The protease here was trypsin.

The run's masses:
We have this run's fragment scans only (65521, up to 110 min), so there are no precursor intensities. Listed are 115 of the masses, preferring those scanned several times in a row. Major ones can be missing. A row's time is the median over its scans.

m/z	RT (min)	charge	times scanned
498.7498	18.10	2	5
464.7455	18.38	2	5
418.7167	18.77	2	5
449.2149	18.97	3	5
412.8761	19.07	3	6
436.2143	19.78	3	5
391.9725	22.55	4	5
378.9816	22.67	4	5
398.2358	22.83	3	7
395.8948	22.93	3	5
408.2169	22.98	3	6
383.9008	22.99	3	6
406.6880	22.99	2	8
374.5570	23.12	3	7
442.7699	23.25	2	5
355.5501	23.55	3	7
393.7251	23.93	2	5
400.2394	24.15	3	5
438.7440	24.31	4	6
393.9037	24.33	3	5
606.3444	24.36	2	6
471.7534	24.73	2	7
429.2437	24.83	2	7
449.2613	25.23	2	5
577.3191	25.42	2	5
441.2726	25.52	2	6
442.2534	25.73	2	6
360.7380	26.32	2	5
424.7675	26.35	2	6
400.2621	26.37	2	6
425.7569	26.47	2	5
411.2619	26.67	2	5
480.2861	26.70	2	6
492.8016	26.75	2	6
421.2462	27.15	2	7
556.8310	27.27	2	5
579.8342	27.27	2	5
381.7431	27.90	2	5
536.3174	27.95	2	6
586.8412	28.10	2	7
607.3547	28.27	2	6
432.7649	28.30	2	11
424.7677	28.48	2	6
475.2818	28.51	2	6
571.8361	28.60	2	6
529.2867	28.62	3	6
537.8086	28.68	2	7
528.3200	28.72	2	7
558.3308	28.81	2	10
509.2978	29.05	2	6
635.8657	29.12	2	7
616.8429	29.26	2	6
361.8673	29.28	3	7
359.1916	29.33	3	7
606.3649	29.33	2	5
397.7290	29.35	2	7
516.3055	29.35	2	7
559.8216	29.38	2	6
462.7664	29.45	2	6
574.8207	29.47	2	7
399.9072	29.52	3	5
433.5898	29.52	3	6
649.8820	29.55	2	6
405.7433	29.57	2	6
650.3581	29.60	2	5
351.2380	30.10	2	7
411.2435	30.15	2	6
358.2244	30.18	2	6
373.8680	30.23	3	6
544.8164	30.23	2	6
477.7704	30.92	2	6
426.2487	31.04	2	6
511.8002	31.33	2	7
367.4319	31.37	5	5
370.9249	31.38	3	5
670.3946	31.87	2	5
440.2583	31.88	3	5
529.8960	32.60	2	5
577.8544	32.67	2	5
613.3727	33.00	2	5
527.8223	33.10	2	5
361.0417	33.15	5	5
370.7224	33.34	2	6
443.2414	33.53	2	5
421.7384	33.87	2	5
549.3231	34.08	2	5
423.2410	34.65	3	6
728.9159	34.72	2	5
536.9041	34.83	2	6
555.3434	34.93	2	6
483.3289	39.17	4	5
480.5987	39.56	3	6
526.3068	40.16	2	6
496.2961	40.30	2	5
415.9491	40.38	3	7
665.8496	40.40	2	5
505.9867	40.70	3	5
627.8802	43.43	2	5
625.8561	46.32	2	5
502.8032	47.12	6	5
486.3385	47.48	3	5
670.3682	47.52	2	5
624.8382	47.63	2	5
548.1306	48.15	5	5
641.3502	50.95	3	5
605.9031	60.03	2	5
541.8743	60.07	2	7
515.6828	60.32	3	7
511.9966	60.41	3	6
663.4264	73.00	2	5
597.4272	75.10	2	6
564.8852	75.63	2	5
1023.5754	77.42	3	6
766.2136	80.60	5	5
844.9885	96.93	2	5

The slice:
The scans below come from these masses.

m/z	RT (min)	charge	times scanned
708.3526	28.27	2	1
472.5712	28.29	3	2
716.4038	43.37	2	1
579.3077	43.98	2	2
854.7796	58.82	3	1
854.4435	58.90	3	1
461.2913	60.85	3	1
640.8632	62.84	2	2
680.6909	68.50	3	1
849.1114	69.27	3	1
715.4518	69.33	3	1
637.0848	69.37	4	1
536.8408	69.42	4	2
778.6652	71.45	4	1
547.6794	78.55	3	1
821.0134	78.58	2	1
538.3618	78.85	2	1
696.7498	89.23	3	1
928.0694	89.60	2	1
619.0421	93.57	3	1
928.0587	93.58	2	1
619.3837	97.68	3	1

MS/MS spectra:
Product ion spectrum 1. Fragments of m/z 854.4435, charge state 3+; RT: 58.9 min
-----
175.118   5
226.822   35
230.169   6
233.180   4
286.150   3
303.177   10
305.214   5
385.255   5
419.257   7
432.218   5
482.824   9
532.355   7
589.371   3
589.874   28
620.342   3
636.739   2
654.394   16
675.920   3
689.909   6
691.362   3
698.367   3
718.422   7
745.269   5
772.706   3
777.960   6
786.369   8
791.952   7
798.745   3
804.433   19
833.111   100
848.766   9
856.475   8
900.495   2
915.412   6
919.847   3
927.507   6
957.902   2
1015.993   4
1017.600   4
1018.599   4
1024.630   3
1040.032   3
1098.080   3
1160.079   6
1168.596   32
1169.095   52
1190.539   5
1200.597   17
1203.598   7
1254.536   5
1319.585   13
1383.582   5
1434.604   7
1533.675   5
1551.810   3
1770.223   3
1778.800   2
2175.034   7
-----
Best hit: [TMTpro]-NIK[TMTpro]VDEAGFEAAM[Oxidation]EEQR
Reliability: 0.99
Assignments:
-----
175.118   5 <y(1)>
226.822   35 <?>
230.169   6 <?>
233.180   4 <?>
286.150   3 <y(2)-17>
303.177   10 <y(2)>
305.214   5 <cleaved tag>
385.255   5 <?>
419.257   7 <b(1)>
432.218   5 <y(3)>
482.824   9 <b(3)^2>
532.355   7 <b(4)^2>
589.371   3 <?>
589.874   28 <b(5)^2>
620.342   3 <?>
636.739   2 <?>
654.394   16 <b(6)^2>
675.920   3 <?>
689.909   6 <b(7)^2>
691.362   3 <?>
698.367   3 <?>
718.422   7 <b(8)^2>
745.269   5 <?>
772.706   3 <?>
777.960   6 <?>
786.369   8 <y(7)-64>
791.952   7 <b(9)^2>
798.745   3 <?>
804.433   19 <?>
833.111   100 <p-64^3>
848.766   9 <p-17^3>
856.475   8 <b(10)^2>
900.495   2 <?>
915.412   6 <y(8)-64>
919.847   3 <?>
927.507   6 <b(12)^2>
957.902   2 <?>
1015.993   4 <?>
1017.600   4 <?>
1018.599   4 <?>
1024.630   3 <?>
1040.032   3 <?>
1098.080   3 <?>
1160.079   6 <?>
1168.596   32 <?>
1169.095   52 <?>
1190.539   5 <y(11)-64>
1200.597   17 <?>
1203.598   7 <?>
1254.536   5 <y(11)>
1319.585   13 <y(12)-64>
1383.582   5 <y(12)>
1434.604   7 <y(13)-64>
1533.675   5 <y(14)-64>
1551.810   3 <?>
1770.223   3 <?>
1778.800   2 <?>
2175.034   7 <?>
-----

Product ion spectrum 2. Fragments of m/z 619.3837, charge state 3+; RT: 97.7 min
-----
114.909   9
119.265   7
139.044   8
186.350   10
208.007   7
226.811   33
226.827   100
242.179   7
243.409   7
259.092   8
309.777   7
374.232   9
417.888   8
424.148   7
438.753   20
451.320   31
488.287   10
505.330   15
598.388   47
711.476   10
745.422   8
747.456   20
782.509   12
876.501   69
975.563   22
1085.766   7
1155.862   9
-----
Best hit: [TMTpro]-TVLEEVVAIFK[TMTpro]
Reliability: 0.99
Assignments:
-----
114.909   9 <?>
119.265   7 <?>
139.044   8 <?>
186.350   10 <?>
208.007   7 <?>
226.811   33 <?>
226.827   100 <?>
242.179   7 <?>
243.409   7 <?>
259.092   8 <int EE>
309.777   7 <?>
374.232   9 <?>
417.888   8 <?>
424.148   7 <?>
438.753   20 <?>
451.320   31 <y(1)>
488.287   10 <?>
505.330   15 <b(2)>
598.388   47 <y(2)>
711.476   10 <y(3)>
745.422   8 <?>
747.456   20 <b(4)>
782.509   12 <y(4)>
876.501   69 <b(5)>
975.563   22 <b(6)>
1085.766   7 <?>
1155.862   9 <?>
-----

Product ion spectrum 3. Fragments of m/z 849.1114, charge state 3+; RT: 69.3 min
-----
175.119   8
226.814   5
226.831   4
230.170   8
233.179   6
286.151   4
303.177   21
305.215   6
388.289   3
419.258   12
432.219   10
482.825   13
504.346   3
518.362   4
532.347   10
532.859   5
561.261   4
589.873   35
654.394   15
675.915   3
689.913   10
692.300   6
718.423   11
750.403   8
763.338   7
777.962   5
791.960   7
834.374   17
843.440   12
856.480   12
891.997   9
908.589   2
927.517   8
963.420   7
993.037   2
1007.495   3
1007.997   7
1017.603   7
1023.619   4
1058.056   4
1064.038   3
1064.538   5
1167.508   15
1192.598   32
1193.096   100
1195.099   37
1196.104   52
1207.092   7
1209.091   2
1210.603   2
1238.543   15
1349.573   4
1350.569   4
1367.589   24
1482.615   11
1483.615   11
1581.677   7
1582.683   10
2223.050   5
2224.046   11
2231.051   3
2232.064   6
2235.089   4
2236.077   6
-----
Compared with scan 1, this peptide measures about 16.00 Da lighter. Shared peaks include that scan's b(7)^2, b(8)^2, b(9)^2, b(10)^2, b(12)^2, y(1), y(2) and y(3). Moved by the same mass: that scan's y(11) to 1238.543, y(12) to 1367.589.
Best hit: [TMTpro]-NIK[TMTpro]VDEAGFEAAMEEQR
Reliability: 0.99
Assignments:
-----
175.119   8 <y(1)>
226.814   5 <?>
226.831   4 <?>
230.170   8 <?>
233.179   6 <?>
286.151   4 <y(2)-17>
303.177   21 <y(2)>
305.215   6 <cleaved tag>
388.289   3 <?>
419.258   12 <b(1)>
432.219   10 <y(3)>
482.825   13 <b(3)^2>
504.346   3 <a(2)>
518.362   4 <?>
532.347   10 <b(2)>
532.859   5 <?>
561.261   4 <y(4)>
589.873   35 <b(5)^2>
654.394   15 <b(6)^2>
675.915   3 <?>
689.913   10 <b(7)^2>
692.300   6 <y(5)>
718.423   11 <b(8)^2>
750.403   8 <?>
763.338   7 <y(6)>
777.962   5 <?>
791.960   7 <b(9)^2>
834.374   17 <y(7)>
843.440   12 <p-17^3>
856.480   12 <b(10)^2>
891.997   9 <b(11)^2>
908.589   2 <?>
927.517   8 <b(12)^2>
963.420   7 <y(8)>
993.037   2 <b(13)^2>
1007.495   3 <y(15)^2>
1007.997   7 <y(15)^2 isotope>
1017.603   7 <?>
1023.619   4 <?>
1058.056   4 <?>
1064.038   3 <y(16)^2>
1064.538   5 <y(16)^2 isotope>
1167.508   15 <y(10)>
1192.598   32 <?>
1193.096   100 <?>
1195.099   37 <?>
1196.104   52 <?>
1207.092   7 <?>
1209.091   2 <?>
1210.603   2 <?>
1238.543   15 <y(11)>
1349.573   4 <y(12)-18>
1350.569   4 <y(12)-17>
1367.589   24 <y(12)>
1482.615   11 <y(13)>
1483.615   11 <y(13) isotope>
1581.677   7 <y(14)>
1582.683   10 <y(14) isotope>
2223.050   5 <?>
2224.046   11 <?>
2231.051   3 <?>
2232.064   6 <?>
2235.089   4 <?>
2236.077   6 <?>
-----

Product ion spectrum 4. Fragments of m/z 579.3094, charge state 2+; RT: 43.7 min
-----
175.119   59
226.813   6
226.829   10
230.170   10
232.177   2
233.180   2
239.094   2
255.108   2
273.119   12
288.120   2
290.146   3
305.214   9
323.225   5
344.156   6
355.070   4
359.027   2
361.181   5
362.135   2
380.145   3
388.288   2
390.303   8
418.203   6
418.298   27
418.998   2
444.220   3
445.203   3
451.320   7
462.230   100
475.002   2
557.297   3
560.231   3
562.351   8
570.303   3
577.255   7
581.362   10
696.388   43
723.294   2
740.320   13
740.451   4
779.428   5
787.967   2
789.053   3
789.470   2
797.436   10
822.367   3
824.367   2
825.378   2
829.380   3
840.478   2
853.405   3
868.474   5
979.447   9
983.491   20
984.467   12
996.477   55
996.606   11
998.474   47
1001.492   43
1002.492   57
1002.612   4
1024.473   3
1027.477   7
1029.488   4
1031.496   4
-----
Best hit: [TMTpro]-LYDTADR
Reliability: 0.99
Assignments:
-----
175.119   59 <y(1)>
226.813   6 <?>
226.829   10 <?>
230.170   10 <?>
232.177   2 <?>
233.180   2 <?>
239.094   2 <?>
255.108   2 <?>
273.119   12 <y(2)-17>
288.120   2 <int DTA>
290.146   3 <y(2)>
305.214   9 <cleaved tag>
323.225   5 <?>
344.156   6 <y(3)-17>
355.070   4 <?>
359.027   2 <?>
361.181   5 <y(3)>
362.135   2 <int YDT-18>
380.145   3 <int YDT>
388.288   2 <?>
390.303   8 <a(1)>
418.203   6 <?>
418.298   27 <b(1)>
418.998   2 <?>
444.220   3 <y(4)-18>
445.203   3 <y(4)-17>
451.320   7 <?>
462.230   100 <y(4)>
475.002   2 <?>
557.297   3 <?>
560.231   3 <y(5)-17>
562.351   8 <?>
570.303   3 <p-18^2>
577.255   7 <y(5)>
581.362   10 <b(2)>
696.388   43 <b(3)>
723.294   2 <y(6)-17>
740.320   13 <y(6)>
740.451   4 <?>
779.428   5 <b(4)-18>
787.967   2 <?>
789.053   3 <?>
789.470   2 <?>
797.436   10 <b(4)>
822.367   3 <?>
824.367   2 <?>
825.378   2 <?>
829.380   3 <?>
840.478   2 <a(5)>
853.405   3 <?>
868.474   5 <b(5)>
979.447   9 <?>
983.491   20 <b(6)>
984.467   12 <?>
996.477   55 <?>
996.606   11 <?>
998.474   47 <?>
1001.492   43 <?>
1002.492   57 <?>
1002.612   4 <?>
1024.473   3 <?>
1027.477   7 <?>
1029.488   4 <?>
1031.496   4 <?>
-----

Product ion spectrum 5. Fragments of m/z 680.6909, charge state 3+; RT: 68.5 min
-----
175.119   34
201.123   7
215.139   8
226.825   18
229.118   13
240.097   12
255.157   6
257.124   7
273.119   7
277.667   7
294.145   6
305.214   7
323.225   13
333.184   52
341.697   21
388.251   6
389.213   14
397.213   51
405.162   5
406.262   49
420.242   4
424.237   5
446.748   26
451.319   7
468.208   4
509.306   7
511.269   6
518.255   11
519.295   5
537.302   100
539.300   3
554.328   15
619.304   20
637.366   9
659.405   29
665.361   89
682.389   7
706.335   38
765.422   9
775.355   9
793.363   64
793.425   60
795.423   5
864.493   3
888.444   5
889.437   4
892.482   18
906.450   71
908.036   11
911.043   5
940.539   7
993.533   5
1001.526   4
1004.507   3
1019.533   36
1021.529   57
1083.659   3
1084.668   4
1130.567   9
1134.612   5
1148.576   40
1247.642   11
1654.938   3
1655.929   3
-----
Best hit: [TMTpro]-TMQQVEILSSTEVDR
Reliability: 0.99
Assignments:
-----
175.119   34 <y(1)>
201.123   7 <int LS>
215.139   8 <?>
226.825   18 <?>
229.118   13 <int VE>
240.097   12 <?>
255.157   6 <?>
257.124   7 <int QQ>
273.119   7 <y(2)-17>
277.667   7 <?>
294.145   6 <?>
305.214   7 <cleaved tag>
323.225   13 <?>
333.184   52 <?>
341.697   21 <?>
388.251   6 <?>
389.213   14 <y(3)>
397.213   51 <?>
405.162   5 <int SSTE>
406.262   49 <b(1)>
420.242   4 <?>
424.237   5 <?>
446.748   26 <?>
451.319   7 <?>
468.208   4 <?>
509.306   7 <a(2)>
511.269   6 <?>
518.255   11 <y(4)>
519.295   5 <b(2)-18>
537.302   100 <b(2)>
539.300   3 <?>
554.328   15 <?>
619.304   20 <y(5)>
637.366   9 <a(3)>
659.405   29 <?>
665.361   89 <b(3)>
682.389   7 <?>
706.335   38 <y(6)>
765.422   9 <a(4)>
775.355   9 <y(7)-18>
793.363   64 <y(7)>
793.425   60 <b(4)>
795.423   5 <?>
864.493   3 <a(5)>
888.444   5 <y(8)-18>
889.437   4 <?>
892.482   18 <b(5)>
906.450   71 <y(8)>
908.036   11 <?>
911.043   5 <?>
940.539   7 <?>
993.533   5 <a(6)>
1001.526   4 <y(9)-18>
1004.507   3 <b(6)-17>
1019.533   36 <y(9)>
1021.529   57 <b(6)>
1083.659   3 <?>
1084.668   4 <?>
1130.567   9 <y(10)-18>
1134.612   5 <b(7)>
1148.576   40 <y(10)>
1247.642   11 <y(11)>
1654.938   3 <?>
1655.929   3 <?>
-----

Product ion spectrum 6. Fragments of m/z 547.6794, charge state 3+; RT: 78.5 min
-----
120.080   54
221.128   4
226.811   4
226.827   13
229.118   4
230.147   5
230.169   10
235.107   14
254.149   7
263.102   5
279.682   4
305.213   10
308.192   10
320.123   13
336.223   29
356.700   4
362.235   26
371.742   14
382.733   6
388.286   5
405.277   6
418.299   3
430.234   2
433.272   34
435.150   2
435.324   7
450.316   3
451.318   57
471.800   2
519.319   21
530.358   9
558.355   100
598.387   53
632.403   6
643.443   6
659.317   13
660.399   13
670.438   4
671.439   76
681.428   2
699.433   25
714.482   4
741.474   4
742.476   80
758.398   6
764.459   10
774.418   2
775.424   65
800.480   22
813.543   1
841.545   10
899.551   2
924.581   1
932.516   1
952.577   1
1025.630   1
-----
Best hit: [TMTpro]-GPVLAVTTFK[TMTpro]
Reliability: 0.99
Assignments:
-----
120.080   54 <imm(F)>
221.128   4 <?>
226.811   4 <?>
226.827   13 <?>
229.118   4 <?>
230.147   5 <?>
230.169   10 <?>
235.107   14 <?>
254.149   7 <?>
263.102   5 <?>
279.682   4 <?>
305.213   10 <cleaved tag>
308.192   10 <?>
320.123   13 <?>
336.223   29 <?>
356.700   4 <?>
362.235   26 <b(1)>
371.742   14 <?>
382.733   6 <?>
388.286   5 <?>
405.277   6 <?>
418.299   3 <?>
430.234   2 <?>
433.272   34 <?>
435.150   2 <?>
435.324   7 <?>
450.316   3 <?>
451.318   57 <y(1)>
471.800   2 <?>
519.319   21 <?>
530.358   9 <a(3)>
558.355   100 <b(3)>
598.387   53 <y(2)>
632.403   6 <?>
643.443   6 <a(4)>
659.317   13 <?>
660.399   13 <?>
670.438   4 <?>
671.439   76 <b(4)>
681.428   2 <y(3)-18>
699.433   25 <y(3)>
714.482   4 <a(5)>
741.474   4 <?>
742.476   80 <b(5)>
758.398   6 <?>
764.459   10 <?>
774.418   2 <?>
775.424   65 <?>
800.480   22 <y(4)>
813.543   1 <a(6)>
841.545   10 <b(6)>
899.551   2 <y(5)>
924.581   1 <b(7)-18>
932.516   1 <?>
952.577   1 <y(6)-18>
1025.630   1 <b(8)-18>
-----

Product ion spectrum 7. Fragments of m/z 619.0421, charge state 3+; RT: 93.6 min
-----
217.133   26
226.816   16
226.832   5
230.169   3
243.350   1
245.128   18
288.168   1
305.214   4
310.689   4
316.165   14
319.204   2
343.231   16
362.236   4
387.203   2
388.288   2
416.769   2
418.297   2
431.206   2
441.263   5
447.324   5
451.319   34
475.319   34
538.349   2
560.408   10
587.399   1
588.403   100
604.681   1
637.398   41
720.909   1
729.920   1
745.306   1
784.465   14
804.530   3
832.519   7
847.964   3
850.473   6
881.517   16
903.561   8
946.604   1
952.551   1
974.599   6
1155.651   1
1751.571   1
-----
Best hit: [TMTpro]-GLIPFAAPFWK[TMTpro]
Reliability: 0.99
Assignments:
-----
217.133   26 <int PF-28>
226.816   16 <?>
226.832   5 <?>
230.169   3 <?>
243.350   1 <?>
245.128   18 <int PF>
288.168   1 <?>
305.214   4 <cleaved tag>
310.689   4 <y(2)-17^2>
316.165   14 <int PFA>
319.204   2 <y(2)^2>
343.231   16 <?>
362.236   4 <b(1)>
387.203   2 <int PFAA>
388.288   2 <?>
416.769   2 <?>
418.297   2 <?>
431.206   2 <int PFW>
441.263   5 <y(4)^2>
447.324   5 <a(2)>
451.319   34 <y(1)>
475.319   34 <b(2)>
538.349   2 <?>
560.408   10 <a(3)>
587.399   1 <?>
588.403   100 <b(3)>
604.681   1 <?>
637.398   41 <y(2)>
720.909   1 <?>
729.920   1 <?>
745.306   1 <?>
784.465   14 <y(3)>
804.530   3 <a(5)>
832.519   7 <b(5)>
847.964   3 <?>
850.473   6 <?>
881.517   16 <y(4)>
903.561   8 <b(6)>
946.604   1 <a(7)>
952.551   1 <y(5)>
974.599   6 <b(7)>
1155.651   1 <?>
1751.571   1 <?>
-----

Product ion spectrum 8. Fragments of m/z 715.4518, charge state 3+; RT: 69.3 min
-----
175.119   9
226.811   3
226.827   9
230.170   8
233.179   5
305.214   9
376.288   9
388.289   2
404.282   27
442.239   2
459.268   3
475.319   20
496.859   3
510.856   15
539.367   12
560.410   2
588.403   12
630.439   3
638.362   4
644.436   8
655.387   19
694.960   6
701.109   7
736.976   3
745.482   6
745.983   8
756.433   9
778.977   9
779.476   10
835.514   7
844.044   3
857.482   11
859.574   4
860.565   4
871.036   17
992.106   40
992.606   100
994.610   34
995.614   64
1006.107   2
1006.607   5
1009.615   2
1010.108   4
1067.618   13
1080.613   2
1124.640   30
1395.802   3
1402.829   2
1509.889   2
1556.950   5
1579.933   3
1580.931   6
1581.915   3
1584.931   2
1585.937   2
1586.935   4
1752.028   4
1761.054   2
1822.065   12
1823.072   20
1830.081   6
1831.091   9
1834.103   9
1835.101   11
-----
Best hit: [TMTpro]-VAIK[TMTpro]GPLTTPVGGGIR
Reliability: 0.99
Assignments:
-----
175.119   9 <y(1)>
226.811   3 <?>
226.827   9 <?>
230.170   8 <?>
233.179   5 <?>
305.214   9 <cleaved tag>
376.288   9 <a(1)>
388.289   2 <?>
404.282   27 <b(1)>
442.239   2 <y(5)-17>
459.268   3 <y(5)>
475.319   20 <b(2)>
496.859   3 <?>
510.856   15 <b(4)^2>
539.367   12 <b(5)^2>
560.410   2 <a(3)>
588.403   12 <b(3)>
630.439   3 <?>
638.362   4 <y(7)-17>
644.436   8 <b(7)^2>
655.387   19 <y(7)>
694.960   6 <b(8)^2>
701.109   7 <?>
736.976   3 <b(9)-17^2>
745.482   6 <b(9)^2>
745.983   8 <b(9)^2 isotope>
756.433   9 <y(8)>
778.977   9 <y(13)^2>
779.476   10 <y(13)^2 isotope>
835.514   7 <y(14)^2>
844.044   3 <?>
857.482   11 <y(9)>
859.574   4 <?>
860.565   4 <?>
871.036   17 <y(15)^2>
992.106   40 <?>
992.606   100 <?>
994.610   34 <?>
995.614   64 <?>
1006.107   2 <?>
1006.607   5 <?>
1009.615   2 <?>
1010.108   4 <?>
1067.618   13 <y(11)>
1080.613   2 <?>
1124.640   30 <y(12)>
1395.802   3 <?>
1402.829   2 <?>
1509.889   2 <?>
1556.950   5 <y(13)>
1579.933   3 <?>
1580.931   6 <?>
1581.915   3 <?>
1584.931   2 <?>
1585.937   2 <?>
1586.935   4 <?>
1752.028   4 <?>
1761.054   2 <?>
1822.065   12 <?>
1823.072   20 <?>
1830.081   6 <?>
1831.091   9 <?>
1834.103   9 <?>
1835.101   11 <?>
-----

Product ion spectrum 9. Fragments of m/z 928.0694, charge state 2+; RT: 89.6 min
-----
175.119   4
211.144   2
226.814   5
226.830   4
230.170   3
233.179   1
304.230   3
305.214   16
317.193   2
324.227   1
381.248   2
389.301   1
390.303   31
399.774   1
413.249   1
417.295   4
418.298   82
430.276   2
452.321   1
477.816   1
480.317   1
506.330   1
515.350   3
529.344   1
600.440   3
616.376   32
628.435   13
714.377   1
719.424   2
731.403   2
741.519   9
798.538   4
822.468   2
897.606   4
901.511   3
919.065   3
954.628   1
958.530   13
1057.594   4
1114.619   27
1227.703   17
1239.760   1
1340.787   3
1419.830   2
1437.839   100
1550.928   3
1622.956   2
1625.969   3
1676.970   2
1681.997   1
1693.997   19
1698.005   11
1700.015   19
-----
Best hit: [TMTpro]-LPIIGVGGIDSVIAAR
Reliability: 0.99
Assignments:
-----
175.119   4 <y(1)>
211.144   2 <int PI>
226.814   5 <?>
226.830   4 <?>
230.170   3 <?>
233.179   1 <?>
304.230   3 <?>
305.214   16 <cleaved tag>
317.193   2 <y(3)>
324.227   1 <int PII>
381.248   2 <int PIIG>
389.301   1 <?>
390.303   31 <a(1)>
399.774   1 <?>
413.249   1 <y(4)-17>
417.295   4 <?>
418.298   82 <b(1)>
430.276   2 <y(4)>
452.321   1 <?>
477.816   1 <?>
480.317   1 <int PIIGV>
506.330   1 <?>
515.350   3 <b(2)>
529.344   1 <y(5)>
600.440   3 <a(3)>
616.376   32 <y(6)>
628.435   13 <b(3)>
714.377   1 <y(7)-17>
719.424   2 <y(15)^2>
731.403   2 <y(7)>
741.519   9 <b(4)>
798.538   4 <b(5)>
822.468   2 <?>
897.606   4 <b(6)>
901.511   3 <y(9)>
919.065   3 <p-18^2>
954.628   1 <b(7)>
958.530   13 <y(10)>
1057.594   4 <y(11)>
1114.619   27 <y(12)>
1227.703   17 <y(13)>
1239.760   1 <b(10)>
1340.787   3 <y(14)>
1419.830   2 <y(15)-18>
1437.839   100 <y(15)>
1550.928   3 <?>
1622.956   2 <?>
1625.969   3 <?>
1676.970   2 <?>
1681.997   1 <?>
1693.997   19 <?>
1698.005   11 <?>
1700.015   19 <?>
-----

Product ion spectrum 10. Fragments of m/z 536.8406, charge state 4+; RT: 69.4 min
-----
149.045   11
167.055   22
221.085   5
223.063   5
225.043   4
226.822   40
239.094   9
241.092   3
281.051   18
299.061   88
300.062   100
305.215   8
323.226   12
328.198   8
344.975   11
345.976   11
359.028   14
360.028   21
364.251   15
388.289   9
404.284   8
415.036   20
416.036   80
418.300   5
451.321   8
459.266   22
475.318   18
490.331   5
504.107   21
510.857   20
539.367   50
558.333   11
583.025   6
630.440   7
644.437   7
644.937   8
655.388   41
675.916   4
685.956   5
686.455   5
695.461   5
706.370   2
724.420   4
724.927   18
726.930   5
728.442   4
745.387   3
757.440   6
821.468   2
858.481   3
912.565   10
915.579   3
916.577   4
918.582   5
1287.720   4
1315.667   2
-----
The same neutral mass as scan 8, in a different charge state and at about the same time. Shared peaks include that scan's b(1), b(2), b(4)^2, b(5)^2, b(7)^2, y(5) and y(7).
Best hit: [TMTpro]-VAIK[TMTpro]GPLTTPVGGGIR
Reliability: 0.99
Assignments:
-----
149.045   11 <?>
167.055   22 <?>
221.085   5 <?>
223.063   5 <?>
225.043   4 <?>
226.822   40 <?>
239.094   9 <?>
241.092   3 <?>
281.051   18 <?>
299.061   88 <?>
300.062   100 <?>
305.215   8 <cleaved tag>
323.226   12 <?>
328.198   8 <y(7)^2>
344.975   11 <?>
345.976   11 <?>
359.028   14 <?>
360.028   21 <?>
364.251   15 <?>
388.289   9 <?>
404.284   8 <b(1)>
415.036   20 <?>
416.036   80 <?>
418.300   5 <?>
451.321   8 <?>
459.266   22 <y(5)>
475.318   18 <b(2)>
490.331   5 <?>
504.107   21 <?>
510.857   20 <b(4)^2>
539.367   50 <b(5)^2>
558.333   11 <y(6)>
583.025   6 <?>
630.440   7 <?>
644.437   7 <b(7)^2>
644.937   8 <b(7)^2 isotope>
655.388   41 <y(7)>
675.916   4 <?>
685.956   5 <b(8)-18^2>
686.455   5 <b(8)-17^2>
695.461   5 <?>
706.370   2 <?>
724.420   4 <?>
724.927   18 <?>
726.930   5 <?>
728.442   4 <?>
745.387   3 <?>
757.440   6 <?>
821.468   2 <?>
858.481   3 <?>
912.565   10 <?>
915.579   3 <?>
916.577   4 <?>
918.582   5 <?>
1287.720   4 <?>
1315.667   2 <?>
-----

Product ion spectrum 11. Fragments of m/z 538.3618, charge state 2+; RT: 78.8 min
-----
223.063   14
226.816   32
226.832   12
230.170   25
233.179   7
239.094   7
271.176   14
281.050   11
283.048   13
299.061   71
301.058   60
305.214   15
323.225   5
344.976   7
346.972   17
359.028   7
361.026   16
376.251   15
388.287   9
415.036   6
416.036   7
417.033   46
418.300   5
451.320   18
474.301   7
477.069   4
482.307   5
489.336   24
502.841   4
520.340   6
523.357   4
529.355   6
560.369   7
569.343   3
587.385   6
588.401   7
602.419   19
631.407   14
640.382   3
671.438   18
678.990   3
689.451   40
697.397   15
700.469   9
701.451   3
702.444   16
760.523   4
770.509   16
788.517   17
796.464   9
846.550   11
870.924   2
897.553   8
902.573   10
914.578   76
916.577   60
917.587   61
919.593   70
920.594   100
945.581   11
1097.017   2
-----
Best hit: [TMTpro]-ALLSVLR
Reliability: 0.95
Assignments:
-----
223.063   14 <?>
226.816   32 <?>
226.832   12 <?>
230.170   25 <?>
233.179   7 <?>
239.094   7 <?>
271.176   14 <y(2)-17>
281.050   11 <?>
283.048   13 <?>
299.061   71 <?>
301.058   60 <?>
305.214   15 <cleaved tag>
323.225   5 <?>
344.976   7 <?>
346.972   17 <?>
359.028   7 <?>
361.026   16 <?>
376.251   15 <b(1)>
388.287   9 <?>
415.036   6 <?>
416.036   7 <?>
417.033   46 <?>
418.300   5 <?>
451.320   18 <?>
474.301   7 <y(4)>
477.069   4 <?>
482.307   5 <?>
489.336   24 <b(2)>
502.841   4 <?>
520.340   6 <?>
523.357   4 <?>
529.355   6 <p-18^2>
560.369   7 <?>
569.343   3 <?>
587.385   6 <y(5)>
588.401   7 <?>
602.419   19 <b(3)>
631.407   14 <?>
640.382   3 <?>
671.438   18 <b(4)-18>
678.990   3 <?>
689.451   40 <b(4)>
697.397   15 <?>
700.469   9 <y(6)>
701.451   3 <?>
702.444   16 <?>
760.523   4 <a(5)>
770.509   16 <b(5)-18>
788.517   17 <b(5)>
796.464   9 <?>
846.550   11 <?>
870.924   2 <?>
897.553   8 <?>
902.573   10 <?>
914.578   76 <?>
916.577   60 <?>
917.587   61 <?>
919.593   70 <?>
920.594   100 <?>
945.581   11 <?>
1097.017   2 <?>
-----

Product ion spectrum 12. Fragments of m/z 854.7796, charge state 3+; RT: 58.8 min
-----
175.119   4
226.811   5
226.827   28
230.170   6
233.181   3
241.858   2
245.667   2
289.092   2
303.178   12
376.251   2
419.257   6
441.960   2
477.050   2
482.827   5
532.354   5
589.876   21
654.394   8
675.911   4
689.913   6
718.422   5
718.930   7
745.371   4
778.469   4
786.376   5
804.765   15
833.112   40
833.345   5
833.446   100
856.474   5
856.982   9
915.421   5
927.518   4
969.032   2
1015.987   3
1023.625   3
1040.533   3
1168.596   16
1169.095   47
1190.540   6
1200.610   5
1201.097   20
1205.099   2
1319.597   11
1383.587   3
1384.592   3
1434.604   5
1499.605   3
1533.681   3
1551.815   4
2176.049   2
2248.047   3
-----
Best hit: [TMTpro]-NIK[TMTpro]VDEAGFEAAM[Oxidation]EEQR picked at isotope +1
Reliability: 0.99
Assignments:
-----
175.119   4 <y(1)>
226.811   5 <?>
226.827   28 <?>
230.170   6 <?>
233.181   3 <?>
241.858   2 <?>
245.667   2 <?>
289.092   2 <?>
303.178   12 <y(2)>
376.251   2 <?>
419.257   6 <b(1)>
441.960   2 <?>
477.050   2 <?>
482.827   5 <b(3)^2>
532.354   5 <b(4)^2>
589.876   21 <b(5)^2>
654.394   8 <b(6)^2>
675.911   4 <?>
689.913   6 <b(7)^2>
718.422   5 <b(8)^2>
718.930   7 <b(8)^2 isotope>
745.371   4 <?>
778.469   4 <?>
786.376   5 <y(7)-64>
804.765   15 <?>
833.112   40 <p-64^3>
833.345   5 <y(7)-17>
833.446   100 <p-64^3 isotope>
856.474   5 <b(10)^2>
856.982   9 <b(10)^2 isotope>
915.421   5 <y(8)-64>
927.518   4 <b(12)^2>
969.032   2 <?>
1015.987   3 <?>
1023.625   3 <?>
1040.533   3 <?>
1168.596   16 <?>
1169.095   47 <?>
1190.540   6 <y(11)-64>
1200.610   5 <?>
1201.097   20 <?>
1205.099   2 <?>
1319.597   11 <?>
1383.587   3 <y(12)>
1384.592   3 <y(12) isotope>
1434.604   5 <?>
1499.605   3 <?>
1533.681   3 <y(14)-64>
1551.815   4 <?>
2176.049   2 <?>
2248.047   3 <?>
-----

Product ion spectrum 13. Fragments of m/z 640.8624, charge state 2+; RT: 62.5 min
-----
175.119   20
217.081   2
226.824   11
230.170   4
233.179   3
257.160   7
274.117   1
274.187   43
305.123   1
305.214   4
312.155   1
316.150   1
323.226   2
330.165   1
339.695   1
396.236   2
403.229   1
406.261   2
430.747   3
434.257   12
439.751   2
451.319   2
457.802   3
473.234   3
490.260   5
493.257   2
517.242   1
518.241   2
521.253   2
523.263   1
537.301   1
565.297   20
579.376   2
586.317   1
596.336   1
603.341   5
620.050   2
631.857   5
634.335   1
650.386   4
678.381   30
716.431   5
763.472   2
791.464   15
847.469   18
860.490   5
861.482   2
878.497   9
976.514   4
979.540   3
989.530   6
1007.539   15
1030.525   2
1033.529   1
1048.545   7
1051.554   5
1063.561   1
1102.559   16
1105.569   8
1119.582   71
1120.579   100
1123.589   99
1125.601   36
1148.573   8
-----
Best hit: [TMTpro]-EMIISEVR
Reliability: 0.99
Assignments:
-----
175.119   20 <y(1)>
217.081   2 <?>
226.824   11 <?>
230.170   4 <?>
233.179   3 <?>
257.160   7 <y(2)-17>
274.117   1 <?>
274.187   43 <y(2)>
305.123   1 <?>
305.214   4 <cleaved tag>
312.155   1 <int ISE-18>
316.150   1 <int SEV>
323.226   2 <?>
330.165   1 <int ISE>
339.695   1 <?>
396.236   2 <?>
403.229   1 <y(3)>
406.261   2 <a(1)>
430.747   3 <?>
434.257   12 <b(1)>
439.751   2 <?>
451.319   2 <?>
457.802   3 <?>
473.234   3 <y(4)-17>
490.260   5 <y(4)>
493.257   2 <?>
517.242   1 <?>
518.241   2 <?>
521.253   2 <?>
523.263   1 <?>
537.301   1 <a(2)>
565.297   20 <b(2)>
579.376   2 <?>
586.317   1 <y(5)-17>
596.336   1 <?>
603.341   5 <y(5)>
620.050   2 <?>
631.857   5 <p-18^2>
634.335   1 <?>
650.386   4 <a(3)>
678.381   30 <b(3)>
716.431   5 <y(6)>
763.472   2 <a(4)>
791.464   15 <b(4)>
847.469   18 <y(7)>
860.490   5 <b(5)-18>
861.482   2 <?>
878.497   9 <b(5)>
976.514   4 <?>
979.540   3 <a(6)>
989.530   6 <b(6)-18>
1007.539   15 <b(6)>
1030.525   2 <?>
1033.529   1 <?>
1048.545   7 <?>
1051.554   5 <?>
1063.561   1 <?>
1102.559   16 <?>
1105.569   8 <?>
1119.582   71 <?>
1120.579   100 <?>
1123.589   99 <?>
1125.601   36 <?>
1148.573   8 <?>
-----

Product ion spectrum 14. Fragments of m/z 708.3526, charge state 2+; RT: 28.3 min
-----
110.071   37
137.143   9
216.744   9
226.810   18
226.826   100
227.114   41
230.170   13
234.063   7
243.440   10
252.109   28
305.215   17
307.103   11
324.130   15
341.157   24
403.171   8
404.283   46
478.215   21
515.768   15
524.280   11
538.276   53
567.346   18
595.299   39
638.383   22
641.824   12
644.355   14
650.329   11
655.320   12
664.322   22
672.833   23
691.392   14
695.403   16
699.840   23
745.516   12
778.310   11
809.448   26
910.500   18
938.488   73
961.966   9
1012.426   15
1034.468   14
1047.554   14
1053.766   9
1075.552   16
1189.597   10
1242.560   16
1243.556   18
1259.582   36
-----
Best hit: [TMTpro]-VYAGNEHNHA
Reliability: 0.99
Assignments:
-----
110.071   37 <imm(H)>
137.143   9 <?>
216.744   9 <?>
226.810   18 <?>
226.826   100 <?>
227.114   41 <y(2)>
230.170   13 <?>
234.063   7 <?>
243.440   10 <?>
252.109   28 <int HN>
305.215   17 <cleaved tag>
307.103   11 <?>
324.130   15 <y(3)-17>
341.157   24 <y(3)>
403.171   8 <?>
404.283   46 <b(1)>
478.215   21 <y(4)>
515.768   15 <?>
524.280   11 <?>
538.276   53 <b(7)^2>
567.346   18 <b(2)>
595.299   39 <b(8)^2>
638.383   22 <b(3)>
641.824   12 <?>
644.355   14 <?>
650.329   11 <?>
655.320   12 <b(9)-17^2>
664.322   22 <?>
672.833   23 <?>
691.392   14 <?>
695.403   16 <b(4)>
699.840   23 <p-17^2>
745.516   12 <?>
778.310   11 <?>
809.448   26 <b(5)>
910.500   18 <a(6)>
938.488   73 <b(6)>
961.966   9 <?>
1012.426   15 <y(9)>
1034.468   14 <?>
1047.554   14 <a(7)>
1053.766   9 <?>
1075.552   16 <b(7)>
1189.597   10 <b(8)>
1242.560   16 <?>
1243.556   18 <?>
1259.582   36 <?>
-----

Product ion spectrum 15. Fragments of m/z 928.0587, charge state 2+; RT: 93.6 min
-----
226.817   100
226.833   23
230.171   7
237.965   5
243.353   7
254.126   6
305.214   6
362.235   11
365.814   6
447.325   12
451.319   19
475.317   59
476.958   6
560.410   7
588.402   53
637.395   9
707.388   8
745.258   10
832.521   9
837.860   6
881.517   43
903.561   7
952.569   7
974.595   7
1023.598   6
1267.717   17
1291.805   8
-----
Same neutral mass as scan 7, at another charge and at about the same time. Recurring here: that scan's b(2), b(3), b(5), b(6), b(7), y(1), y(2) and y(4).
Best hit: [TMTpro]-GLIPFAAPFWK[TMTpro]
Reliability: 0.99
Assignments:
-----
226.817   100 <?>
226.833   23 <?>
230.171   7 <?>
237.965   5 <?>
243.353   7 <?>
254.126   6 <?>
305.214   6 <cleaved tag>
362.235   11 <b(1)>
365.814   6 <?>
447.325   12 <a(2)>
451.319   19 <y(1)>
475.317   59 <b(2)>
476.958   6 <?>
560.410   7 <a(3)>
588.402   53 <b(3)>
637.395   9 <y(2)>
707.388   8 <?>
745.258   10 <?>
832.521   9 <b(5)>
837.860   6 <?>
881.517   43 <y(4)>
903.561   7 <b(6)>
952.569   7 <?>
974.595   7 <b(7)>
1023.598   6 <y(6)>
1267.717   17 <y(8)>
1291.805   8 <?>
-----

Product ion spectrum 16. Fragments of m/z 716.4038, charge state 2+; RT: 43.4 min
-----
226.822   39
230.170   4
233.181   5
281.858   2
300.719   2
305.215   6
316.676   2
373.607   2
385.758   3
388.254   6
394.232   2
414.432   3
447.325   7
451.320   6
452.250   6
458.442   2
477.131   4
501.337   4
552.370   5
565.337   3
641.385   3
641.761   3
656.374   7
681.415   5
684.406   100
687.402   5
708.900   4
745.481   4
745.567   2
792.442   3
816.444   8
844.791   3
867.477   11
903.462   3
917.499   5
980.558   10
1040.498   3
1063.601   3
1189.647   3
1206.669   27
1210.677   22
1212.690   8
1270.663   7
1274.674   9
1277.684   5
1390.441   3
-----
Best hit: [TMTpro]-M[Oxidation]IGEETK[TMTpro]
Reliability: 0.90
Assignments:
-----
226.822   39 <?>
230.170   4 <?>
233.181   5 <?>
281.858   2 <?>
300.719   2 <?>
305.215   6 <cleaved tag>
316.676   2 <?>
373.607   2 <?>
385.758   3 <?>
388.254   6 <?>
394.232   2 <?>
414.432   3 <?>
447.325   7 <?>
451.320   6 <y(1)>
452.250   6 <b(1)>
458.442   2 <?>
477.131   4 <?>
501.337   4 <b(2)-64>
552.370   5 <y(2)>
565.337   3 <b(2)>
641.385   3 <?>
641.761   3 <?>
656.374   7 <?>
681.415   5 <y(3)>
684.406   100 <p-64^2>
687.402   5 <b(4)-64>
708.900   4 <?>
745.481   4 <?>
745.567   2 <?>
792.442   3 <y(4)-18>
816.444   8 <b(5)-64>
844.791   3 <?>
867.477   11 <y(5)>
903.462   3 <?>
917.499   5 <b(6)-64>
980.558   10 <y(6)>
1040.498   3 <?>
1063.601   3 <?>
1189.647   3 <?>
1206.669   27 <?>
1210.677   22 <?>
1212.690   8 <?>
1270.663   7 <?>
1274.674   9 <?>
1277.684   5 <?>
1390.441   3 <?>
-----

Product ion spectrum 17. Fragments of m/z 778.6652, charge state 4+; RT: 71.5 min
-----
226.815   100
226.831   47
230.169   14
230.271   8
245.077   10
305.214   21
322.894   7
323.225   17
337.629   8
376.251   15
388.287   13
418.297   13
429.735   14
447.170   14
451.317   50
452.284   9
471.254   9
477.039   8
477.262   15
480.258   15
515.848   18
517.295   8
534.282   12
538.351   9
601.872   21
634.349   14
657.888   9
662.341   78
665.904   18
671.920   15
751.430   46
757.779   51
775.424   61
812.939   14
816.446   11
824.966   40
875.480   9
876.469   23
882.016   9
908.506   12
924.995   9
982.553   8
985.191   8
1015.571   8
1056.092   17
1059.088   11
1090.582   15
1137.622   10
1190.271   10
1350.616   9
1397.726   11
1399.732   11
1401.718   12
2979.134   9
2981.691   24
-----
Best hit: [TMTpro]-GDGQITTEDELFGNQGDK[TMTpro]FK[TMTpro]
Reliability: 0.99
Assignments:
-----
226.815   100 <?>
226.831   47 <?>
230.169   14 <?>
230.271   8 <?>
245.077   10 <?>
305.214   21 <cleaved tag>
322.894   7 <?>
323.225   17 <?>
337.629   8 <?>
376.251   15 <?>
388.287   13 <?>
418.297   13 <?>
429.735   14 <?>
447.170   14 <int TTED>
451.317   50 <y(1)>
452.284   9 <?>
471.254   9 <?>
477.039   8 <?>
477.262   15 <b(2)>
480.258   15 <?>
515.848   18 <y(3)^2>
517.295   8 <?>
534.282   12 <b(3)>
538.351   9 <?>
601.872   21 <y(5)^2>
634.349   14 <a(4)>
657.888   9 <?>
662.341   78 <b(4)>
665.904   18 <y(6)^2>
671.920   15 <?>
751.430   46 <y(8)^2>
757.779   51 <?>
775.424   61 <b(5)>
812.939   14 <?>
816.446   11 <y(9)-17^2>
824.966   40 <y(9)^2>
875.480   9 <?>
876.469   23 <b(6)>
882.016   9 <?>
908.506   12 <?>
924.995   9 <?>
982.553   8 <?>
985.191   8 <?>
1015.571   8 <?>
1056.092   17 <?>
1059.088   11 <?>
1090.582   15 <?>
1137.622   10 <?>
1190.271   10 <?>
1350.616   9 <b(10)>
1397.726   11 <?>
1399.732   11 <?>
1401.718   12 <?>
2979.134   9 <?>
2981.691   24 <?>
-----

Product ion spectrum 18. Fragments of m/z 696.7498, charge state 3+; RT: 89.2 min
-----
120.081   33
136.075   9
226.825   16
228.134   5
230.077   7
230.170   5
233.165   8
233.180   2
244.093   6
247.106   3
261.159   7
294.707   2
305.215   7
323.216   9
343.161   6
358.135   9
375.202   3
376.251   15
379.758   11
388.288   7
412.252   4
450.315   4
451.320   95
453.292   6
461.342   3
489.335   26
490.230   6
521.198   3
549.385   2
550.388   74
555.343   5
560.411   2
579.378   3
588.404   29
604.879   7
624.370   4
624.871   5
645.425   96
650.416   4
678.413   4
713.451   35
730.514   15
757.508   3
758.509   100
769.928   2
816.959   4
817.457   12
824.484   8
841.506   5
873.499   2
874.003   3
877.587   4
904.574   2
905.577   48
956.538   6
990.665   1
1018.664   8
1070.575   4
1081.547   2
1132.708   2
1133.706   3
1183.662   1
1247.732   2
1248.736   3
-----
Best hit: [TMTpro]-ALVGIFLNDQYVK[TMTpro]
Reliability: 0.99
Assignments:
-----
120.081   33 <imm(F)>
136.075   9 <imm(Y)>
226.825   16 <?>
228.134   5 <int LN>
230.077   7 <int ND>
230.170   5 <?>
233.165   8 <int IF-28>
233.180   2 <?>
244.093   6 <int DQ>
247.106   3 <?>
261.159   7 <int IF>
294.707   2 <?>
305.215   7 <cleaved tag>
323.216   9 <?>
343.161   6 <int LND>
358.135   9 <int NDQ>
375.202   3 <int FLN>
376.251   15 <b(1)>
379.758   11 <?>
388.288   7 <?>
412.252   4 <?>
450.315   4 <?>
451.320   95 <y(1)>
453.292   6 <?>
461.342   3 <a(2)>
489.335   26 <b(2)>
490.230   6 <int FLND>
521.198   3 <int NDQY>
549.385   2 <?>
550.388   74 <y(2)>
555.343   5 <?>
560.411   2 <a(3)>
579.378   3 <?>
588.404   29 <b(3)>
604.879   7 <?>
624.370   4 <?>
624.871   5 <?>
645.425   96 <b(4)>
650.416   4 <?>
678.413   4 <?>
713.451   35 <y(3)>
730.514   15 <a(5)>
757.508   3 <?>
758.509   100 <b(5)>
769.928   2 <?>
816.959   4 <?>
817.457   12 <?>
824.484   8 <y(4)-17>
841.506   5 <y(4)>
873.499   2 <?>
874.003   3 <?>
877.587   4 <a(6)>
904.574   2 <?>
905.577   48 <b(6)>
956.538   6 <y(5)>
990.665   1 <a(7)>
1018.664   8 <b(7)>
1070.575   4 <y(6)>
1081.547   2 <?>
1132.708   2 <b(8)>
1133.706   3 <b(8) isotope>
1183.662   1 <y(7)>
1247.732   2 <b(9)>
1248.736   3 <b(9) isotope>
-----

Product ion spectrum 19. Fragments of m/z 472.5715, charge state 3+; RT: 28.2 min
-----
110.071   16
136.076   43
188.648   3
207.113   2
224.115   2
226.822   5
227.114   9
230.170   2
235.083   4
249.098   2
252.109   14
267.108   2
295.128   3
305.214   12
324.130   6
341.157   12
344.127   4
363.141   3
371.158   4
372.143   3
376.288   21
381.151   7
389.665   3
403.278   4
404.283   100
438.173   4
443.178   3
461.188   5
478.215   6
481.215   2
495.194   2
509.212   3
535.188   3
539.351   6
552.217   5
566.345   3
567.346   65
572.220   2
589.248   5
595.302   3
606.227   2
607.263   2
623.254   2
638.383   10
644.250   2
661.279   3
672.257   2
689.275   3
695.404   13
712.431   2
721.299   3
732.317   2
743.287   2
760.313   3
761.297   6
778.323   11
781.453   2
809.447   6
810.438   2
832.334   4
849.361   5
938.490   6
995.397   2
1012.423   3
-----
The same neutral mass as scan 14, in a different charge state and at about the same time. The peaks in common include that scan's b(4), b(5), b(6), b(8)^2, y(2), y(3), y(4) and y(9).
Best hit: [TMTpro]-VYAGNEHNHA
Reliability: 0.99
Assignments:
-----
110.071   16 <imm(H)>
136.076   43 <imm(Y)>
188.648   3 <?>
207.113   2 <?>
224.115   2 <int HN-28>
226.822   5 <?>
227.114   9 <y(2)>
230.170   2 <?>
235.083   4 <?>
249.098   2 <int EH-18>
252.109   14 <int HN>
267.108   2 <int EH>
295.128   3 <y(5)-18^2>
305.214   12 <cleaved tag>
324.130   6 <y(3)-17>
341.157   12 <y(3)>
344.127   4 <?>
363.141   3 <?>
371.158   4 <?>
372.143   3 <?>
376.288   21 <a(1)>
381.151   7 <y(7)-17^2>
389.665   3 <y(7)^2>
403.278   4 <?>
404.283   100 <b(1)>
438.173   4 <int GNEH>
443.178   3 <?>
461.188   5 <y(4)-17>
478.215   6 <y(4)>
481.215   2 <?>
495.194   2 <int NEHN>
509.212   3 <?>
535.188   3 <?>
539.351   6 <a(2)>
552.217   5 <?>
566.345   3 <?>
567.346   65 <b(2)>
572.220   2 <?>
589.248   5 <y(5)-18>
595.302   3 <b(8)^2>
606.227   2 <?>
607.263   2 <y(5)>
623.254   2 <?>
638.383   10 <b(3)>
644.250   2 <?>
661.279   3 <?>
672.257   2 <?>
689.275   3 <?>
695.404   13 <b(4)>
712.431   2 <?>
721.299   3 <y(6)>
732.317   2 <?>
743.287   2 <?>
760.313   3 <y(7)-18>
761.297   6 <y(7)-17>
778.323   11 <y(7)>
781.453   2 <a(5)>
809.447   6 <b(5)>
810.438   2 <?>
832.334   4 <y(8)-17>
849.361   5 <y(8)>
938.490   6 <b(6)>
995.397   2 <y(9)-17>
1012.423   3 <y(9)>
-----

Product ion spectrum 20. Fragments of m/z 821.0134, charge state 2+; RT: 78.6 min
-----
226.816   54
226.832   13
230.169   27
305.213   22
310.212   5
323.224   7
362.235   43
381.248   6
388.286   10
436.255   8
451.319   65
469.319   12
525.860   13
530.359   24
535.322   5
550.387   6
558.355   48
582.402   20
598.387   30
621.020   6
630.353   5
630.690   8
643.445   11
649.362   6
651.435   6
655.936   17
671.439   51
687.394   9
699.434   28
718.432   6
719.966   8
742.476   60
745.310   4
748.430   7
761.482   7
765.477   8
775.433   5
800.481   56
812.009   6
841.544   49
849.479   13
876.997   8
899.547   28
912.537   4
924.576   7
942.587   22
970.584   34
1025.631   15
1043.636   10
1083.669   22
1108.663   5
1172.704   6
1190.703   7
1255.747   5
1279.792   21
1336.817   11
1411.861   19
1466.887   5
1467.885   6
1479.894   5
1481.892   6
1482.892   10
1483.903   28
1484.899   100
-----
Same neutral mass as scan 6, in a different charge state and at about the same time. Shared peaks include scan 6's b(4), b(5), b(6), y(1), y(2), y(3), y(4) and y(5).
Best hit: [TMTpro]-GPVLAVTTFK[TMTpro]
Reliability: 0.99
Assignments:
-----
226.816   54 <?>
226.832   13 <?>
230.169   27 <?>
305.213   22 <cleaved tag>
310.212   5 <int PVL>
323.224   7 <?>
362.235   43 <b(1)>
381.248   6 <int PVLA>
388.286   10 <?>
436.255   8 <?>
451.319   65 <y(1)>
469.319   12 <?>
525.860   13 <?>
530.359   24 <a(3)>
535.322   5 <?>
550.387   6 <?>
558.355   48 <b(3)>
582.402   20 <?>
598.387   30 <y(2)>
621.020   6 <?>
630.353   5 <?>
630.690   8 <?>
643.445   11 <a(4)>
649.362   6 <?>
651.435   6 <?>
655.936   17 <?>
671.439   51 <b(4)>
687.394   9 <?>
699.434   28 <y(3)>
718.432   6 <?>
719.966   8 <?>
742.476   60 <b(5)>
745.310   4 <?>
748.430   7 <?>
761.482   7 <?>
765.477   8 <?>
775.433   5 <?>
800.481   56 <y(4)>
812.009   6 <p-18^2>
841.544   49 <b(6)>
849.479   13 <?>
876.997   8 <?>
899.547   28 <y(5)>
912.537   4 <?>
924.576   7 <b(7)-18>
942.587   22 <b(7)>
970.584   34 <y(6)>
1025.631   15 <b(8)-18>
1043.636   10 <b(8)>
1083.669   22 <y(7)>
1108.663   5 <?>
1172.704   6 <b(9)-18>
1190.703   7 <b(9)>
1255.747   5 <?>
1279.792   21 <y(9)>
1336.817   11 <?>
1411.861   19 <?>
1466.887   5 <?>
1467.885   6 <?>
1479.894   5 <?>
1481.892   6 <?>
1482.892   10 <?>
1483.903   28 <?>
1484.899   100 <?>
-----

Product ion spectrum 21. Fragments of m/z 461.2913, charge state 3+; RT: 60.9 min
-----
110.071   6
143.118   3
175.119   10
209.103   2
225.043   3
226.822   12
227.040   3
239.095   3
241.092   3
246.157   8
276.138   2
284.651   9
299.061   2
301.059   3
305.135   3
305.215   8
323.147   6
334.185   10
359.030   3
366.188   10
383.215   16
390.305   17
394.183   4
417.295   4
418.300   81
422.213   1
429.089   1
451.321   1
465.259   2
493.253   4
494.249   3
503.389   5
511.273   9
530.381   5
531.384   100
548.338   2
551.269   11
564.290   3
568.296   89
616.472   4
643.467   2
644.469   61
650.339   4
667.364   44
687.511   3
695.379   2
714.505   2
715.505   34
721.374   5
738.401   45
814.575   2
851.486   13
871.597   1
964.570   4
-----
Best hit: [TMTpro]-IILAVGQHAR
Reliability: 0.99
Assignments:
-----
110.071   6 <imm(H)>
143.118   3 <?>
175.119   10 <y(1)>
209.103   2 <int HA>
225.043   3 <?>
226.822   12 <?>
227.040   3 <?>
239.095   3 <?>
241.092   3 <?>
246.157   8 <y(2)>
276.138   2 <y(5)-17^2>
284.651   9 <y(5)^2>
299.061   2 <?>
301.059   3 <?>
305.135   3 <?>
305.215   8 <cleaved tag>
323.147   6 <int GQH>
334.185   10 <y(6)^2>
359.030   3 <?>
366.188   10 <y(3)-17>
383.215   16 <y(3)>
390.305   17 <a(1)>
394.183   4 <int GQHA>
417.295   4 <?>
418.300   81 <b(1)>
422.213   1 <int VGQH>
429.089   1 <?>
451.321   1 <?>
465.259   2 <?>
493.253   4 <?>
494.249   3 <y(4)-17>
503.389   5 <a(2)>
511.273   9 <y(4)>
530.381   5 <?>
531.384   100 <b(2)>
548.338   2 <?>
551.269   11 <y(5)-17>
564.290   3 <?>
568.296   89 <y(5)>
616.472   4 <a(3)>
643.467   2 <?>
644.469   61 <b(3)>
650.339   4 <y(6)-17>
667.364   44 <y(6)>
687.511   3 <a(4)>
695.379   2 <?>
714.505   2 <?>
715.505   34 <b(4)>
721.374   5 <y(7)-17>
738.401   45 <y(7)>
814.575   2 <b(5)>
851.486   13 <y(8)>
871.597   1 <b(6)>
964.570   4 <y(9)>
-----

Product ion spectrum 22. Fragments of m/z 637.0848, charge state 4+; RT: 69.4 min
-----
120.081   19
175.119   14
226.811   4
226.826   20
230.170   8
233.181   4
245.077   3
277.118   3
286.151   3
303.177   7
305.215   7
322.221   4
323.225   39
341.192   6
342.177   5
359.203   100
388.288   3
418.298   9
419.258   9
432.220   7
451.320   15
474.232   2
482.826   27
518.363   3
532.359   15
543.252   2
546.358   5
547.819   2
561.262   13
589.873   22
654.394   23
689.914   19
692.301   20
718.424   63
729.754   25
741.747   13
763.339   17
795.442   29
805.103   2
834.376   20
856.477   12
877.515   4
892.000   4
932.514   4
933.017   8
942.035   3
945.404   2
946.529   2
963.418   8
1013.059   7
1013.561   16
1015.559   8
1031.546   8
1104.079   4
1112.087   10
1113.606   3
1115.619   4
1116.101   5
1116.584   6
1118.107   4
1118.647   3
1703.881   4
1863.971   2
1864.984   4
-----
Same neutral mass as scan 3, in a different charge state and at about the same time. The peaks in common include scan 3's y(1), y(2), y(3), y(4), y(5), y(6), y(7) and y(8).
Best hit: [TMTpro]-NIK[TMTpro]VDEAGFEAAMEEQR
Reliability: 0.99
Assignments:
-----
120.081   19 <imm(F)>
175.119   14 <y(1)>
226.811   4 <?>
226.826   20 <?>
230.170   8 <?>
233.181   4 <?>
245.077   3 <int DE>
277.118   3 <int FE>
286.151   3 <y(2)-17>
303.177   7 <y(2)>
305.215   7 <cleaved tag>
322.221   4 <?>
323.225   39 <?>
341.192   6 <?>
342.177   5 <?>
359.203   100 <?>
388.288   3 <?>
418.298   9 <?>
419.258   9 <b(1)>
432.220   7 <y(3)>
451.320   15 <?>
474.232   2 <?>
482.826   27 <b(3)^2>
518.363   3 <?>
532.359   15 <b(4)^2>
543.252   2 <y(4)-18>
546.358   5 <?>
547.819   2 <?>
561.262   13 <y(4)>
589.873   22 <b(5)^2>
654.394   23 <b(6)^2>
689.914   19 <b(7)^2>
692.301   20 <y(5)>
718.424   63 <b(8)^2>
729.754   25 <?>
741.747   13 <?>
763.339   17 <y(6)>
795.442   29 <?>
805.103   2 <?>
834.376   20 <y(7)>
856.477   12 <b(10)^2>
877.515   4 <?>
892.000   4 <b(11)^2>
932.514   4 <?>
933.017   8 <?>
942.035   3 <?>
945.404   2 <y(8)-18>
946.529   2 <?>
963.418   8 <y(8)>
1013.059   7 <?>
1013.561   16 <?>
1015.559   8 <?>
1031.546   8 <?>
1104.079   4 <?>
1112.087   10 <?>
1113.606   3 <?>
1115.619   4 <?>
1116.101   5 <?>
1116.584   6 <?>
1118.107   4 <?>
1118.647   3 <?>
1703.881   4 <?>
1863.971   2 <?>
1864.984   4 <?>
-----

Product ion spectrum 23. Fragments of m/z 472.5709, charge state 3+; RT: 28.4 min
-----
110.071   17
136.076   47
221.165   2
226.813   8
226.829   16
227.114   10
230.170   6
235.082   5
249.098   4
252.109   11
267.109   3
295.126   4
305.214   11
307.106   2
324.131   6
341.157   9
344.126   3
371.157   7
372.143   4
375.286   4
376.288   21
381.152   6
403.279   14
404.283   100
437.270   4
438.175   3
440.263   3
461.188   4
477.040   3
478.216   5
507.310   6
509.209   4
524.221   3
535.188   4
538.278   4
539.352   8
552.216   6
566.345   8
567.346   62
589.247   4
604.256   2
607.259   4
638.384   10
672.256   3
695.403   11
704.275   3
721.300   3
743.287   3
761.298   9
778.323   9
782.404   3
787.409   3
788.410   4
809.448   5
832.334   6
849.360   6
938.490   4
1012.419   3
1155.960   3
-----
Same neutral mass as scan 14, at another charge and at about the same time. The peaks in common include scan 14's b(4), b(5), b(6), b(7)^2, y(2), y(3), y(4) and y(9).
Best hit: [TMTpro]-VYAGNEHNHA
Reliability: 0.99
Assignments:
-----
110.071   17 <imm(H)>
136.076   47 <imm(Y)>
221.165   2 <?>
226.813   8 <?>
226.829   16 <?>
227.114   10 <y(2)>
230.170   6 <?>
235.082   5 <?>
249.098   4 <int EH-18>
252.109   11 <int HN>
267.109   3 <int EH>
295.126   4 <y(5)-18^2>
305.214   11 <cleaved tag>
307.106   2 <?>
324.131   6 <y(3)-17>
341.157   9 <y(3)>
344.126   3 <?>
371.157   7 <?>
372.143   4 <?>
375.286   4 <?>
376.288   21 <a(1)>
381.152   6 <y(7)-17^2>
403.279   14 <?>
404.283   100 <b(1)>
437.270   4 <?>
438.175   3 <int GNEH>
440.263   3 <?>
461.188   4 <y(4)-17>
477.040   3 <?>
478.216   5 <y(4)>
507.310   6 <?>
509.209   4 <?>
524.221   3 <?>
535.188   4 <?>
538.278   4 <b(7)^2>
539.352   8 <a(2)>
552.216   6 <?>
566.345   8 <?>
567.346   62 <b(2)>
589.247   4 <y(5)-18>
604.256   2 <?>
607.259   4 <y(5)>
638.384   10 <b(3)>
672.256   3 <?>
695.403   11 <b(4)>
704.275   3 <y(6)-17>
721.300   3 <y(6)>
743.287   3 <?>
761.298   9 <y(7)-17>
778.323   9 <y(7)>
782.404   3 <?>
787.409   3 <?>
788.410   4 <?>
809.448   5 <b(5)>
832.334   6 <y(8)-17>
849.360   6 <y(8)>
938.490   4 <b(6)>
1012.419   3 <y(9)>
1155.960   3 <?>
-----

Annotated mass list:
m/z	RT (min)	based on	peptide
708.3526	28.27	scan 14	[TMTpro]-VYAGNEHNHA
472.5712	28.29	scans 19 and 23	[TMTpro]-VYAGNEHNHA
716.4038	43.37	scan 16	[TMTpro]-M[Oxidation]IGEETK[TMTpro]
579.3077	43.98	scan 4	[TMTpro]-LYDTADR
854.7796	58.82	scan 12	[TMTpro]-NIK[TMTpro]VDEAGFEAAM[Oxidation]EEQR picked at isotope +1
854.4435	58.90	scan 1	[TMTpro]-NIK[TMTpro]VDEAGFEAAM[Oxidation]EEQR
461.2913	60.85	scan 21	[TMTpro]-IILAVGQHAR
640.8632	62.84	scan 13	[TMTpro]-EMIISEVR
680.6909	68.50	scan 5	[TMTpro]-TMQQVEILSSTEVDR
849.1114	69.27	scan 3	[TMTpro]-NIK[TMTpro]VDEAGFEAAMEEQR
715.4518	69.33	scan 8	[TMTpro]-VAIK[TMTpro]GPLTTPVGGGIR
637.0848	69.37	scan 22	[TMTpro]-NIK[TMTpro]VDEAGFEAAMEEQR
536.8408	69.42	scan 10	[TMTpro]-VAIK[TMTpro]GPLTTPVGGGIR
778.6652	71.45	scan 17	[TMTpro]-GDGQITTEDELFGNQGDK[TMTpro]FK[TMTpro]
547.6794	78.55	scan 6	[TMTpro]-GPVLAVTTFK[TMTpro]
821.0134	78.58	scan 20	[TMTpro]-GPVLAVTTFK[TMTpro]
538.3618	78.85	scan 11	[TMTpro]-ALLSVLR
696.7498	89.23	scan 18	[TMTpro]-ALVGIFLNDQYVK[TMTpro]
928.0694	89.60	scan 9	[TMTpro]-LPIIGVGGIDSVIAAR
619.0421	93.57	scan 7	[TMTpro]-GLIPFAAPFWK[TMTpro]
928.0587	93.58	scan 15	[TMTpro]-GLIPFAAPFWK[TMTpro]
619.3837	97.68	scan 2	[TMTpro]-TVLEEVVAIFK[TMTpro]